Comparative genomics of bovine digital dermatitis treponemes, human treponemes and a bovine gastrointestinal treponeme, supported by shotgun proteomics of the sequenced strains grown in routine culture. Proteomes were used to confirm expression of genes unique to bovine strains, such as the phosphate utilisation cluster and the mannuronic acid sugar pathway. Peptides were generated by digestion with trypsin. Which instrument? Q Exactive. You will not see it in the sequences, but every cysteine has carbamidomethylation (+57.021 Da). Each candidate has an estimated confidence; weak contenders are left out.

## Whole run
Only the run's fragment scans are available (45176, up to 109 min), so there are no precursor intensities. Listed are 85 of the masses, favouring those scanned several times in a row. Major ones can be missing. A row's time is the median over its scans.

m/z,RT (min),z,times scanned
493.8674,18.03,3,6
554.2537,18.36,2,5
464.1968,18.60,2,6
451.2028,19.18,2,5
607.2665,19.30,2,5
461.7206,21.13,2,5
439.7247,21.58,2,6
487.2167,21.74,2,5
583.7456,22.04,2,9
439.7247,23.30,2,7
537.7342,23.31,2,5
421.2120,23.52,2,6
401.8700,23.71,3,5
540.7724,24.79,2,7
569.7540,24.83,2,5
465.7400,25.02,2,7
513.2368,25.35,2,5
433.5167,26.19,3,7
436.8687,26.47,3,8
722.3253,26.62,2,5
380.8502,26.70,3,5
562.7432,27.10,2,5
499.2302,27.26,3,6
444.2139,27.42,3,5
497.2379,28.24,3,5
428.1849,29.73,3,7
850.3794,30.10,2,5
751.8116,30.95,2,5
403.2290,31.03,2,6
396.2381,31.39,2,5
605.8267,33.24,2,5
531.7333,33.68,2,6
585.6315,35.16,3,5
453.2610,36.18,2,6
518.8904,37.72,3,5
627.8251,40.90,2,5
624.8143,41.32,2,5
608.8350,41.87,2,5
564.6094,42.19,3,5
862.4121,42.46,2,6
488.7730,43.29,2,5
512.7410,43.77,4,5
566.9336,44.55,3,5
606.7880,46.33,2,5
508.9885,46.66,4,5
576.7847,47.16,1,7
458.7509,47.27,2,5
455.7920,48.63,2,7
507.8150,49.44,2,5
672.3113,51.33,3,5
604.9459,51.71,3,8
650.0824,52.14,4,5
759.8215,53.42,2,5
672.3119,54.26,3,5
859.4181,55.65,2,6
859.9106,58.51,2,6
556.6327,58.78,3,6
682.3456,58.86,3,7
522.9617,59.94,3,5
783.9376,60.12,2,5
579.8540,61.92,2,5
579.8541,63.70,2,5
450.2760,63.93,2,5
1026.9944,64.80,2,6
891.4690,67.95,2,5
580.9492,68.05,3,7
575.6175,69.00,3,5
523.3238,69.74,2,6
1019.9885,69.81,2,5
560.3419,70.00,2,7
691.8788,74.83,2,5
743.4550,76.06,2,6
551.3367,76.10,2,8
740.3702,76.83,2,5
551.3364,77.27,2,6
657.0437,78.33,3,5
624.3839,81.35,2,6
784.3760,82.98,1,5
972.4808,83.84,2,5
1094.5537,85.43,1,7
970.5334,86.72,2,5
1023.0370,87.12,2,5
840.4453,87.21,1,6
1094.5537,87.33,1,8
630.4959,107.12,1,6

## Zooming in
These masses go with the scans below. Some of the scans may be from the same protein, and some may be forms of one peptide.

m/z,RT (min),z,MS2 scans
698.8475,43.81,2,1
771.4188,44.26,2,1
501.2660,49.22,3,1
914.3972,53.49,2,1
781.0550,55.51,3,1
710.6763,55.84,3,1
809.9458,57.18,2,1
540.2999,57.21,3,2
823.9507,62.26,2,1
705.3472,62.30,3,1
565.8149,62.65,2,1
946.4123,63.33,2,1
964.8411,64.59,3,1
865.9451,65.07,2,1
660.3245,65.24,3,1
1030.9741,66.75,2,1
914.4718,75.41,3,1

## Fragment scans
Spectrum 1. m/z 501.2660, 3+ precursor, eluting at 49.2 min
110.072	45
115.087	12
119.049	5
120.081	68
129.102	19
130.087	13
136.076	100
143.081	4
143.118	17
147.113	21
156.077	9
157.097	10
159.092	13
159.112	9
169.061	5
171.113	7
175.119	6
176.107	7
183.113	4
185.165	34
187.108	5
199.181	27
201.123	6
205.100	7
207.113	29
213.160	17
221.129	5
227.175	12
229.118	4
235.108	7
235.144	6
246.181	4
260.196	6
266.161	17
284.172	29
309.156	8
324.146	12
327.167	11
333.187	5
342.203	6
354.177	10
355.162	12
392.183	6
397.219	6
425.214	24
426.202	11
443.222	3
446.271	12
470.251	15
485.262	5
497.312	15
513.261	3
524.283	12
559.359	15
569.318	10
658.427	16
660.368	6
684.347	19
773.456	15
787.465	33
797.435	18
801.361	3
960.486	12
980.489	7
Peptide: QGSVAVYLDVWHK
Confidence: 99%
Peaks accounted for: y1 147.11, y2 284.17, y3 470.25, y4 569.32, y5 684.35, y6 797.44, y7 960.49, b5 443.22, y1-H2O 129.10, y1-NH3 130.09, y2-H2O 266.16, b2-NH3 169.06, b4-H2O 354.18, b4-NH3 355.16, b5-H2O 425.21, b5-NH3 426.20, b6-H2O 524.28, internal VA-CO 143.12, internal SV-CO 159.11, internal VA 171.11, internal SV 187.11, internal LD-CO 201.12, internal LD 229.12, internal WH 324.15, internal YLD 392.18, imm(H) 110.07, imm(Y) 136.08, imm(W) 159.09
Probably co-isolated: VLEVLLSAR, 2+, precursor 500.32. Ions: y1 175.12, b2 213.16, y3 333.19, b3 342.20, y4 446.27, y5 559.36, y6 658.43, y7 787.47

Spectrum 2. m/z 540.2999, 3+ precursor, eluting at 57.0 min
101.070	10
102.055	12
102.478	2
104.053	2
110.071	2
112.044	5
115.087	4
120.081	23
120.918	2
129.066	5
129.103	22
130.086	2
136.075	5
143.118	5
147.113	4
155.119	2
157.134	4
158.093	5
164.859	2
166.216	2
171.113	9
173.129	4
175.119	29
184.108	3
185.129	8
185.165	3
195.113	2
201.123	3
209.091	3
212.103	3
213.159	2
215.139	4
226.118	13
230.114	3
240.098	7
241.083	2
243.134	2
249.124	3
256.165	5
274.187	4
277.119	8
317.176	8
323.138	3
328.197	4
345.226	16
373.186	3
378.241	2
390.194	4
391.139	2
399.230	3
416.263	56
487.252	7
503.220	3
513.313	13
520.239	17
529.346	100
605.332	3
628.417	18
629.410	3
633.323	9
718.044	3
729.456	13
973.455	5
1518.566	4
Peptide: DKFEIEQTVLAAVR
Confidence: 99%
Peaks accounted for: y1 175.12, y2 274.19, y3 345.23, y4 416.26, y5 529.35, y6 628.42, y7 729.46, b4 520.24, b5 633.32, y1-NH3 158.09, y3-NH3 328.20, y4-NH3 399.23, b2-H2O 226.12, b3-H2O 373.19, b4-NH3 503.22, b8-H2O 973.46, a5 605.33, internal AV-CO 143.12, internal LA-CO 157.13, internal AV 171.11, internal TV-CO 173.13, internal LA 185.13, internal VL-CO 185.17, internal TV 201.12, internal QT-H2O 212.10, internal VL 213.16, internal EI-CO 215.14, internal QT 230.11, internal EI 243.13, internal FE-CO 249.12, internal LAA 256.17, internal FE 277.12, imm(Q) 101.07, imm(E) 102.06, imm(F) 120.08

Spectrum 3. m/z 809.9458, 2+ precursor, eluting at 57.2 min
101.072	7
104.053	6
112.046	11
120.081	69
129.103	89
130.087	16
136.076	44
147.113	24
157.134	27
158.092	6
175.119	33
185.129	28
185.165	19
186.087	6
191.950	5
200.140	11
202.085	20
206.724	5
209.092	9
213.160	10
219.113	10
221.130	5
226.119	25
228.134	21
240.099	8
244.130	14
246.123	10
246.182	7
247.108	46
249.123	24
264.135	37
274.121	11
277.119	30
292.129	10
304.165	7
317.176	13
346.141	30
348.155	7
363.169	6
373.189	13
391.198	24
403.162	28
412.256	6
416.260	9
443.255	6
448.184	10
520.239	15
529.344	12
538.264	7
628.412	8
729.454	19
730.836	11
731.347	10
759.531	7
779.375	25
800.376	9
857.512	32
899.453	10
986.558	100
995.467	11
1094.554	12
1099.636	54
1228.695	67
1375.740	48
The same neutral mass as scan 2, at another charge and at about the same time. Recurring here: that scan's b4, y1, y4, y5, y6 and y7.
Peptide: DKFEIEQTVLAAVR
Confidence: 99%
Peaks accounted for: y1 175.12, y4 416.26, y5 529.34, y6 628.41, y7 729.45, y8 857.51, y9 986.56, y10 1099.64, y11 1228.70, y12 1375.74, b2 244.13, b3 391.20, b4 520.24, y1-NH3 158.09, b2-H2O 226.12, b3-H2O 373.19, internal LA-CO 157.13, internal LA 185.13, internal VL-CO 185.17, internal VL 213.16, internal FE-CO 249.12, internal FE 277.12, imm(Q) 101.07, imm(F) 120.08

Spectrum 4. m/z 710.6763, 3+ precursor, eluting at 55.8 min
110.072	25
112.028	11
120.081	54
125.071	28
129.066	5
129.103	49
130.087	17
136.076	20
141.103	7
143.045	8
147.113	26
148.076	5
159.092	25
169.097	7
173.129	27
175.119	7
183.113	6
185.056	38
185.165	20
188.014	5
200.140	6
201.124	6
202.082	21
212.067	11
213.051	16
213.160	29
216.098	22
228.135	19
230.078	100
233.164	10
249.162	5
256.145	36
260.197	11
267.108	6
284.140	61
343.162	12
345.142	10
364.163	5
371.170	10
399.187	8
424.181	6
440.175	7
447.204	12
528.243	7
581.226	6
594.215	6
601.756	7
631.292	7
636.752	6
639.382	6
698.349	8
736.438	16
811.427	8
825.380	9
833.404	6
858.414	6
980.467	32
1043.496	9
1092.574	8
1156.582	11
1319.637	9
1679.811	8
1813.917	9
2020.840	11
Peptide: DNINAPWYLM[Oxidation]CPHEILK
Confidence: 99%
Peaks accounted for: y1 147.11, y2 260.20, y5 639.38, y6 736.44, y8 1043.50, y9 1156.58, y10 1319.64, b2 230.08, b3 343.16, b5 528.24, y1-H2O 129.10, y1-NH3 130.09, b2-H2O 212.07, b2-NH3 213.05, b4-NH3 440.18, a2 202.08, internal PHE 364.16, internal PWY 447.20, imm(H) 110.07, imm(Y) 136.08, imm(W) 159.09

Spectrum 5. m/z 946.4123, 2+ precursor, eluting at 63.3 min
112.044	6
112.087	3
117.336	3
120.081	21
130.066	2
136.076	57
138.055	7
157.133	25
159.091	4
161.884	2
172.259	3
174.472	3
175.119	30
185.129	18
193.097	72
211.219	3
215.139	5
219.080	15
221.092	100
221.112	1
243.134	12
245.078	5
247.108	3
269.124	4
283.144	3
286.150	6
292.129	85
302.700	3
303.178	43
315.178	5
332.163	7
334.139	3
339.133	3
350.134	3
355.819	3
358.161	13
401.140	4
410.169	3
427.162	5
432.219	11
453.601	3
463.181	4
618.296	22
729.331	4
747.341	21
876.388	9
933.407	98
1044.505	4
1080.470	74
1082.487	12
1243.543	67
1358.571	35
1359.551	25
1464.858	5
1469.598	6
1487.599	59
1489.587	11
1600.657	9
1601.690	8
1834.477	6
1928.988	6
Peptide: GYALEDYFGEEWEQR
Confidence: 99%
Peaks accounted for: y1 175.12, y2 303.18, y3 432.22, y4 618.30, y5 747.34, y6 876.39, y7 933.41, y8 1080.47, y9 1243.54, y10 1358.57, y11 1487.60, b2 221.09, b3 292.13, y2-NH3 286.15, y5-H2O 729.33, y11-H2O 1469.60, a2 193.10, internal AL-CO 157.13, internal AL 185.13, internal LE-CO 215.14, internal LE 243.13, internal ED 245.08, internal FGE 334.14, internal LED 358.16, internal FGEE 463.18, imm(R-NH3) 112.09, imm(F) 120.08, imm(Y) 136.08, imm(W) 159.09

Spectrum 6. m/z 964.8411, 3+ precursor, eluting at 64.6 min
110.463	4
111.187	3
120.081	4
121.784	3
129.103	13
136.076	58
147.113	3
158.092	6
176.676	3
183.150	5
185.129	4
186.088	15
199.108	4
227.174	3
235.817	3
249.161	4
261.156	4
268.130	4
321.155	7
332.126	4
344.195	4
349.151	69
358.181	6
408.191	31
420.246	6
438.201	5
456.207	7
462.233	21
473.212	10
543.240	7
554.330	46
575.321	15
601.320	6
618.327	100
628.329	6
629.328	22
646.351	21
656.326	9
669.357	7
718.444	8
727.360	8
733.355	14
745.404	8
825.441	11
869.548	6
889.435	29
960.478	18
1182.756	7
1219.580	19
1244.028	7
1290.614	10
Peptide: NAYLLAVAPTSSTSIIAGTTAGVDPIM[Oxidation]NK
Confidence: 99%
Peaks accounted for: y1 147.11, y2 261.16, y3 408.19, y5 618.33, y6 733.36, y8 889.44, y9 960.48, y12 1219.58, y13 1290.61, b2 186.09, b3 349.15, b4 462.23, b5 575.32, b6 646.35, y1-H2O 129.10, y3-CH4SO 344.20, y5-CH4SO 554.33, y6-CH4SO 669.36, y6-H2O++ 358.18, y8-CH4SO 825.44, b3-NH3 332.13, b6-NH3 629.33, a2 158.09, a3 321.16, internal LA 185.13, internal PT 199.11, internal LL 227.17, imm(Y) 136.08

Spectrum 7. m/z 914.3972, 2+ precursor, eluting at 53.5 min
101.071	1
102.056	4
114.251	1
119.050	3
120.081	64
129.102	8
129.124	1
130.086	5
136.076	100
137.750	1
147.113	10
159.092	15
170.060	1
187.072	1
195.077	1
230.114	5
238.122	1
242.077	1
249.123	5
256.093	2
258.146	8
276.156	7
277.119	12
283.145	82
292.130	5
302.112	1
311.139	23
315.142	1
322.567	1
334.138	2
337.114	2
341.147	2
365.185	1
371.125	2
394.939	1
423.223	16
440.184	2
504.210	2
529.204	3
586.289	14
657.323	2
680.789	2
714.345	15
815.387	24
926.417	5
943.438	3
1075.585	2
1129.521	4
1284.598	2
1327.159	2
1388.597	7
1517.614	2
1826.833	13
Peptide: YFEGSDWQTGAYFEK
Confidence: 99%
Peaks accounted for: y1 147.11, y2 276.16, y3 423.22, y4 586.29, y5 657.32, y6 714.35, y7 815.39, y8 943.44, y9 1129.52, y12 1388.60, b2 311.14, b3 440.18, y1-H2O 129.10, y1-NH3 130.09, y2-H2O 258.15, y8-NH3 926.42, a2 283.15, internal EG 187.07, internal QT 230.11, internal FE-CO 249.12, internal FE 277.12, internal GAY 292.13, internal DW 302.11, internal WQ 315.14, internal FEG 334.14, imm(Q) 101.07, imm(E) 102.06, imm(F) 120.08, imm(Y) 136.08, imm(W) 159.09

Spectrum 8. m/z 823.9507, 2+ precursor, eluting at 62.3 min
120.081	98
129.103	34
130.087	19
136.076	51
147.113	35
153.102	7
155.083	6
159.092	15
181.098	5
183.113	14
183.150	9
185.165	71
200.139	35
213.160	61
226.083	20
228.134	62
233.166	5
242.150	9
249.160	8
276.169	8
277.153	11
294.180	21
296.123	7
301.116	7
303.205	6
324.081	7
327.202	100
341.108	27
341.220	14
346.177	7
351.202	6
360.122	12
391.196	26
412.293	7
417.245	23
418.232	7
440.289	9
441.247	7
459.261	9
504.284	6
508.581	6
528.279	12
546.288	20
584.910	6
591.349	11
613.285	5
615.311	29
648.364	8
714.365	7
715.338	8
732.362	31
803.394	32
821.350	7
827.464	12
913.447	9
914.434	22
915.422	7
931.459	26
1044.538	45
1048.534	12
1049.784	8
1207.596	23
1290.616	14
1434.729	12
Peptide: VLNLYIQAWENGVK
Confidence: 99%
Peaks accounted for: y1 147.11, y3 303.21, y4 417.25, y5 546.29, y6 732.36, y7 803.39, y8 931.46, y9 1044.54, y10 1207.60, y12 1434.73, b2 213.16, b3 327.20, b4 440.29, y1-H2O 129.10, y1-NH3 130.09, y5-H2O 528.28, y6-H2O 714.37, y6-NH3 715.34, y8-H2O 913.45, y8-NH3 914.43, b7-NH3 827.46, a2 185.17, a4 412.29, internal LN-CO 200.14, internal LN 228.13, internal IQ 242.15, internal LY-CO 249.16, internal LY 277.15, internal ENG 301.12, internal LNL 341.22, internal NLY 391.20, internal LNLY 504.28, imm(Y) 136.08, imm(W) 159.09

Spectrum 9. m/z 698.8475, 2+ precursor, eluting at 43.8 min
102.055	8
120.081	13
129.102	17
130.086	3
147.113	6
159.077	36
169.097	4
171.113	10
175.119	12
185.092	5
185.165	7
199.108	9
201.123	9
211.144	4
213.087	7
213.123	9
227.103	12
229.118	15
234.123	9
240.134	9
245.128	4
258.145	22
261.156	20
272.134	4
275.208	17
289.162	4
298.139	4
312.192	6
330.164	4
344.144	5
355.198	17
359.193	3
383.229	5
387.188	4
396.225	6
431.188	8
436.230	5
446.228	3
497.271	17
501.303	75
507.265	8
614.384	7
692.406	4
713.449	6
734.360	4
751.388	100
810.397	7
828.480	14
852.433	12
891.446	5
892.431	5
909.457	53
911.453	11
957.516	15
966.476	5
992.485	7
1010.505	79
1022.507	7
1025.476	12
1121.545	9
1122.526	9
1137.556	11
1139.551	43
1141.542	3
Peptide: SAVETGTPFAFNR
Confidence: 99%
Peaks accounted for: y1 175.12, y2 289.16, y3 436.23, y4 507.27, y6 751.39, y7 852.43, y8 909.46, y9 1010.51, y10 1139.55, b2 159.08, b3 258.15, b4 387.19, y2-NH3 272.13, y6-NH3 734.36, y8-H2O 891.45, y8-NH3 892.43, y8-H2O++ 446.23, y10-H2O 1121.55, y10-NH3 1122.53, b3-H2O 240.13, a4 359.19, internal AV 171.11, internal VE-CO 201.12, internal VE 229.12, internal PF 245.13, internal VET 330.16, imm(E) 102.06, imm(F) 120.08
Probably co-isolated: TPLANPSETNIEDVIPEKK, 3+, precursor 699.04. Ions: y1 147.11, b2 199.11, y2 275.21, b3 312.19, b4 383.23, b5 497.27, y4 501.30, y5 614.38, b8 810.40, y7 828.48, b9 911.45

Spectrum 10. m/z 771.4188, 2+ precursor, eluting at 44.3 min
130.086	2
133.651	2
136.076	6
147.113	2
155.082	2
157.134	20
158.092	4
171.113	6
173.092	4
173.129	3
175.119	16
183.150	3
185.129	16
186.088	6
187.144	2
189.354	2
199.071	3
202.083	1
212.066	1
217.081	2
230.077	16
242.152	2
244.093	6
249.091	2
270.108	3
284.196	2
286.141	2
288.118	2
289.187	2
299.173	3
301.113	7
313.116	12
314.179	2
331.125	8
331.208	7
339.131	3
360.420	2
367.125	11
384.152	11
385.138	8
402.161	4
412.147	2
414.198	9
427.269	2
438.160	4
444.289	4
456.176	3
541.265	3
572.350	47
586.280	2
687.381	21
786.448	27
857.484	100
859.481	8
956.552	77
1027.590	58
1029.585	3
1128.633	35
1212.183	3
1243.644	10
Peptide: LANDTAVAVDQLGVR
Confidence: 99%
Peaks accounted for: y1 175.12, y3 331.21, y4 444.29, y5 572.35, y6 687.38, y7 786.45, y8 857.48, y9 956.55, y10 1027.59, y11 1128.63, b2 185.13, b3 299.17, b4 414.20, b6 586.28, y1-NH3 158.09, y3-NH3 314.18, y4-NH3 427.27, a2 157.13, internal TA-H2O 155.08, internal AV 171.11, internal TA 173.09, internal AN 186.09, internal DT-H2O 199.07, internal ND-CO 202.08, internal DT 217.08, internal ND 230.08, internal QL 242.15, internal DQ 244.09, internal DTA-H2O 270.11, internal AVD 286.14, internal DTA 288.12, internal AND 301.11, internal NDT-H2O 313.12, internal NDT 331.13, internal ANDT 402.16

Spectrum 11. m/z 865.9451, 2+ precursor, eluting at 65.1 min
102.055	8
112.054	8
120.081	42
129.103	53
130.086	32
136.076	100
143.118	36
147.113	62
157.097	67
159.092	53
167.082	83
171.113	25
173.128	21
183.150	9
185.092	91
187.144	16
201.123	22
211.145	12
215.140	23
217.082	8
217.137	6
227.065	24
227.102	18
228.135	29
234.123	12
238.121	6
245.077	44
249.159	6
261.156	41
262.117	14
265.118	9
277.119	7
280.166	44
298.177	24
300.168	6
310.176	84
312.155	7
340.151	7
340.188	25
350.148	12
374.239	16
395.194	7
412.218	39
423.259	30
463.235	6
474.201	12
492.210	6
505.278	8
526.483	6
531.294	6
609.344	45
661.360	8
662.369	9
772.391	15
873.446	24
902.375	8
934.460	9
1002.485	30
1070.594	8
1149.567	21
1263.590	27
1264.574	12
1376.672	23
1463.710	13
Peptide: VAPSLNFETYWLYK
Confidence: 99%
Peaks accounted for: y1 147.11, y2 310.18, y3 423.26, y4 609.34, y5 772.39, y6 873.45, y7 1002.49, y8 1149.57, y9 1263.59, y10 1376.67, y11 1463.71, b2 171.11, y1-H2O 129.10, y1-NH3 130.09, a2 143.12, internal PS-CO 157.10, internal PS-H2O 167.08, internal SL-CO 173.13, internal PS 185.09, internal SL 201.12, internal LN 228.14, internal NF-CO 234.12, internal NF 262.12, internal TY 265.12, internal FE 277.12, internal PSL-H2O 280.17, internal PSL 298.18, internal WL 300.17, internal YW 350.15, internal PSLN 412.22, internal YWL 463.24, internal NFET 492.21, imm(E) 102.06, imm(F) 120.08, imm(Y) 136.08, imm(W) 159.09

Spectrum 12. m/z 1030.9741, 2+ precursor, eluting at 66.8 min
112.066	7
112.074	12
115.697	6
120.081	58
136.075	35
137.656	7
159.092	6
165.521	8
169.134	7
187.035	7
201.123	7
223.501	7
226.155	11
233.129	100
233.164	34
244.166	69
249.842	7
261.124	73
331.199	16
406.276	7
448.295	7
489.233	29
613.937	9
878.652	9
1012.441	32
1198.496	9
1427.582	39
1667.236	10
Peptide: FLPYIDNWATCDSFSPK
Confidence: 90%
Peaks accounted for: y2 244.17, y3 331.20, y9 1012.44, y10 1198.50, y12 1427.58, y2-H2O 226.16, a2 233.16, internal PY-CO 233.13, internal PY 261.12, internal PYID 489.23, imm(F) 120.08, imm(Y) 136.08, imm(W) 159.09

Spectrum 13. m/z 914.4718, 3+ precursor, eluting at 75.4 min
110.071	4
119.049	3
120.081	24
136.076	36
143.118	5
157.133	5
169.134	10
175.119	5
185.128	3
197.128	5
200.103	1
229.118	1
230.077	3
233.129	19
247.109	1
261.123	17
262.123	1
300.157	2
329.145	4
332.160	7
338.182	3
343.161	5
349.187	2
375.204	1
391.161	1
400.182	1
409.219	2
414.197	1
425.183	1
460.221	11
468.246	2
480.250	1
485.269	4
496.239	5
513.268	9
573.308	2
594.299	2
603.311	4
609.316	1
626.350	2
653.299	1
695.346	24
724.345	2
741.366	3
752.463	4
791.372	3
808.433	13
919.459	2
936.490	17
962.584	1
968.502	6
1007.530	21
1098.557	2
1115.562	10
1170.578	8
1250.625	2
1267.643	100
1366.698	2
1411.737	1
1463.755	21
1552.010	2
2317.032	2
Peptide: ALDNVIDLNFYPVPYAQITNAAYR
Confidence: 99%
Peaks accounted for: y1 175.12, y2 338.18, y3 409.22, y4 480.25, y5 594.30, y6 695.35, y7 808.43, y8 936.49, y9 1007.53, y10 1170.58, y11 1267.64, y12 1366.70, y13 1463.76, b2 185.13, b3 300.16, b4 414.20, b5 513.27, b6 626.35, b7 741.37, b9 968.50, b10 1115.56, y8-NH3 919.46, y11-NH3 1250.63, b5-NH3 496.24, b6-NH3 609.32, b7-NH3 724.35, b10-NH3 1098.56, a2 157.13, a5 485.27, internal PV-CO 169.13, internal PV 197.13, internal AQ 200.10, internal LD 229.12, internal DN 230.08, internal YP-CO 233.13, internal YP 261.12, internal DNV 329.15, internal PYA 332.16, internal LDN 343.16, internal LNF 375.20, internal NFY 425.18, internal PYAQ 460.22, imm(F) 120.08, imm(Y) 136.08

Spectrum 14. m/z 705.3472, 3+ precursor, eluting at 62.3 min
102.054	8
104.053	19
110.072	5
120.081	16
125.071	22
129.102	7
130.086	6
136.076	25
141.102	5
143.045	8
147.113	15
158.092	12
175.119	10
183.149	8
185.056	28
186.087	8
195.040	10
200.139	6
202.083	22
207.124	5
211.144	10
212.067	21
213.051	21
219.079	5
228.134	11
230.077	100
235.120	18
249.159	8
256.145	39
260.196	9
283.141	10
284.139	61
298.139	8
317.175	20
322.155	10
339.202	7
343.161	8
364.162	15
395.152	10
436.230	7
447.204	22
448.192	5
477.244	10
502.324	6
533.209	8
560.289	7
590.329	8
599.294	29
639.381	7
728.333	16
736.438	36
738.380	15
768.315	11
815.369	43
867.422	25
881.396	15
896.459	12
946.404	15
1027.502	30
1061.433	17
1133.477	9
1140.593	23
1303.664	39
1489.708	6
Against scan 4, this peptide measures about 15.99 Da lighter. Shared peaks include scan 4's b2, b3, y1, y2, y5 and y6. Moved by the same mass: that scan's y8 to 1027.50, y9 to 1140.59, y10 to 1303.66.
Peptide: DNINAPWYLMCPHEILK
Confidence: 99%
Peaks accounted for: y1 147.11, y2 260.20, y4 502.32, y5 639.38, y6 736.44, y7 896.46, y8 1027.50, y9 1140.59, y10 1303.66, b2 230.08, b3 343.16, y1-H2O 129.10, y1-NH3 130.09, b2-H2O 212.07, b2-NH3 213.05, a2 202.08, internal NAP 283.14, internal PHE 364.16, internal CPH 395.15, internal PWY 447.20, internal PHEI 477.24, internal PWYL 560.29, internal PHEIL 590.33, imm(E) 102.05, imm(M) 104.05, imm(H) 110.07, imm(Y) 136.08

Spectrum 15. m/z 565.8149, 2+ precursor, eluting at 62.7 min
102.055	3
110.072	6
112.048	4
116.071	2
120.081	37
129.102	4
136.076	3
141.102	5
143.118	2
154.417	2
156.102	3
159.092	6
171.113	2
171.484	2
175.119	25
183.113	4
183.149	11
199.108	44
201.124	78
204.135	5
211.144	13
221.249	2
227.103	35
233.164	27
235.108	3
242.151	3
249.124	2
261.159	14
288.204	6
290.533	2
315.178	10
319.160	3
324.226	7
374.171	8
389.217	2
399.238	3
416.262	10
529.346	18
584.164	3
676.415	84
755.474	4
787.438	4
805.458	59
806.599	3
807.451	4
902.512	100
Peptide: DIPEFLQLR
Confidence: 99%
Peaks accounted for: y1 175.12, y2 288.20, y3 416.26, y4 529.35, y5 676.42, y6 805.46, y7 902.51, y3-NH3 399.24, a2 201.12, internal IP-CO 183.15, internal PE-CO 199.11, internal IP 211.14, internal PE 227.10, internal FL-CO 233.16, internal LQ 242.15, internal FL 261.16, internal PEF 374.17, internal FLQ 389.22, imm(E) 102.06, imm(F) 120.08

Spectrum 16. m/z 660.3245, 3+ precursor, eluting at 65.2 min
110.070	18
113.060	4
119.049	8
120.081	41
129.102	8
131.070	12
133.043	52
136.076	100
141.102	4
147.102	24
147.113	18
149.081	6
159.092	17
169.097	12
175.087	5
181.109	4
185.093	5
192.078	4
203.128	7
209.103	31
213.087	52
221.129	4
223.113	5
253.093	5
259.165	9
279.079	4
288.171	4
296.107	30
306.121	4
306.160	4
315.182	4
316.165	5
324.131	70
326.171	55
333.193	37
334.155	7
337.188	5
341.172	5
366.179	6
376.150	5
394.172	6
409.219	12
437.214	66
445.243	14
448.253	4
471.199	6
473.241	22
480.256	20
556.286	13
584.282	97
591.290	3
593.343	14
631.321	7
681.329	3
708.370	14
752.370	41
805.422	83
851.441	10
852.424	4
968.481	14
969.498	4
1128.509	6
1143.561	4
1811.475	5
Peptide: AHDIFPAVCYPDLFWK
Confidence: 99%
Peaks accounted for: y1 147.11, y2 333.19, y3 480.26, y4 593.34, y5 708.37, y6 805.42, y7 968.48, y8 1128.51, b2 209.10, b3 324.13, b4 437.21, b5 584.28, b6 681.33, b6++ 341.17, b7 752.37, b8 851.44, y1-H2O 129.10, y2-H2O 315.18, y2-NH3 316.17, b3-H2O 306.12, a2 181.11, a4 409.22, a5 556.29, internal PA-CO 141.10, internal PA 169.10, internal PD-CO 185.09, internal PD 213.09, internal HD 253.09, internal FW-CO 306.16, internal PDL 326.17, internal FW 334.16, internal HDI 366.18, internal YPD 376.15, internal DIFP 473.24, imm(H) 110.07, imm(F) 120.08, imm(C(cam)) 133.04, imm(Y) 136.08, imm(W) 159.09

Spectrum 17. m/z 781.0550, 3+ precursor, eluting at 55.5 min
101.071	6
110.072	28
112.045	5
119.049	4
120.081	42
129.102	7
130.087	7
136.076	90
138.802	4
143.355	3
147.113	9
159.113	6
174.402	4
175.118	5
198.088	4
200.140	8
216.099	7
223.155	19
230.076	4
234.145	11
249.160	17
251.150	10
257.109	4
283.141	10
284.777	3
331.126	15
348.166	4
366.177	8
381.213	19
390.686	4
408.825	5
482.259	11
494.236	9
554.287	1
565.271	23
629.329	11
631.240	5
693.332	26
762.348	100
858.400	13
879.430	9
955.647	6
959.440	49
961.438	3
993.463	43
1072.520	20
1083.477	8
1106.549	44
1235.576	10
Peptide: HIDQAQSVNLYITNDFTFSK
Confidence: 99%
Peaks accounted for: y1 147.11, y2 234.15, y3 381.21, y4 482.26, y5 629.33, y7 858.40, y8 959.44, y9 1072.52, b2 251.15, b3 366.18, b4 494.24, b5 565.27, b5++ 283.14, b6 693.33, b7++ 390.69, b8 879.43, b9 993.46, b10 1106.55, y1-H2O 129.10, y1-NH3 130.09, b3-H2O 348.17, b7-H2O 762.35, a2 223.16, internal QS-H2O 198.09, internal QS 216.10, internal ND 230.08, internal TND 331.13, imm(Q) 101.07, imm(H) 110.07, imm(F) 120.08, imm(Y) 136.08

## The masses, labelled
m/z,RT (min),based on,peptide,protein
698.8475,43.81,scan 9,SAVETGTPFAFNR,nrdA
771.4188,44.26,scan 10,LANDTAVAVDQLGVR,nrdA
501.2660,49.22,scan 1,QGSVAVYLDVWHK,nrdA
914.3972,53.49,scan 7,YFEGSDWQTGAYFEK,nrdA
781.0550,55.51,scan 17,HIDQAQSVNLYITNDFTFSK,nrdA
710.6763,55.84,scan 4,DNINAPWYLM[Oxidation]CPHEILK,nrdA
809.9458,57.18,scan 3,DKFEIEQTVLAAVR,nrdA
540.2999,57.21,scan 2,DKFEIEQTVLAAVR,nrdA
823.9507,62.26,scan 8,VLNLYIQAWENGVK,nrdA
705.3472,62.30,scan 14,DNINAPWYLMCPHEILK,nrdA
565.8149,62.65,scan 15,DIPEFLQLR,nrdA
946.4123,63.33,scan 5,GYALEDYFGEEWEQR,nrdA
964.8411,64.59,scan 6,NAYLLAVAPTSSTSIIAGTTAGVDPIM[Oxidation]NK,nrdA
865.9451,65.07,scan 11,VAPSLNFETYWLYK,nrdA
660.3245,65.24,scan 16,AHDIFPAVCYPDLFWK,nrdA
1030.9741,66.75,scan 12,FLPYIDNWATCDSFSPK,Putative DNA alkylation repair enzyme (S5ZPH9)
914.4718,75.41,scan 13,ALDNVIDLNFYPVPYAQITNAAYR,nrdA

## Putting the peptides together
- Scans 1, 2, 3, 4, 5, 6, 7, 8, 9, 10, 11, 13, 14, 15, 16 and 17: 14 peptides of Ribonucleoside-diphosphate reductase (nrdA, S6A803, Treponema pedis). These scans cover residues 406-442, 452-467, 471-487, 490-504, 531-543, 616-653, 709-723, 745-773, 787-800 and 820-853 of its 873 residues.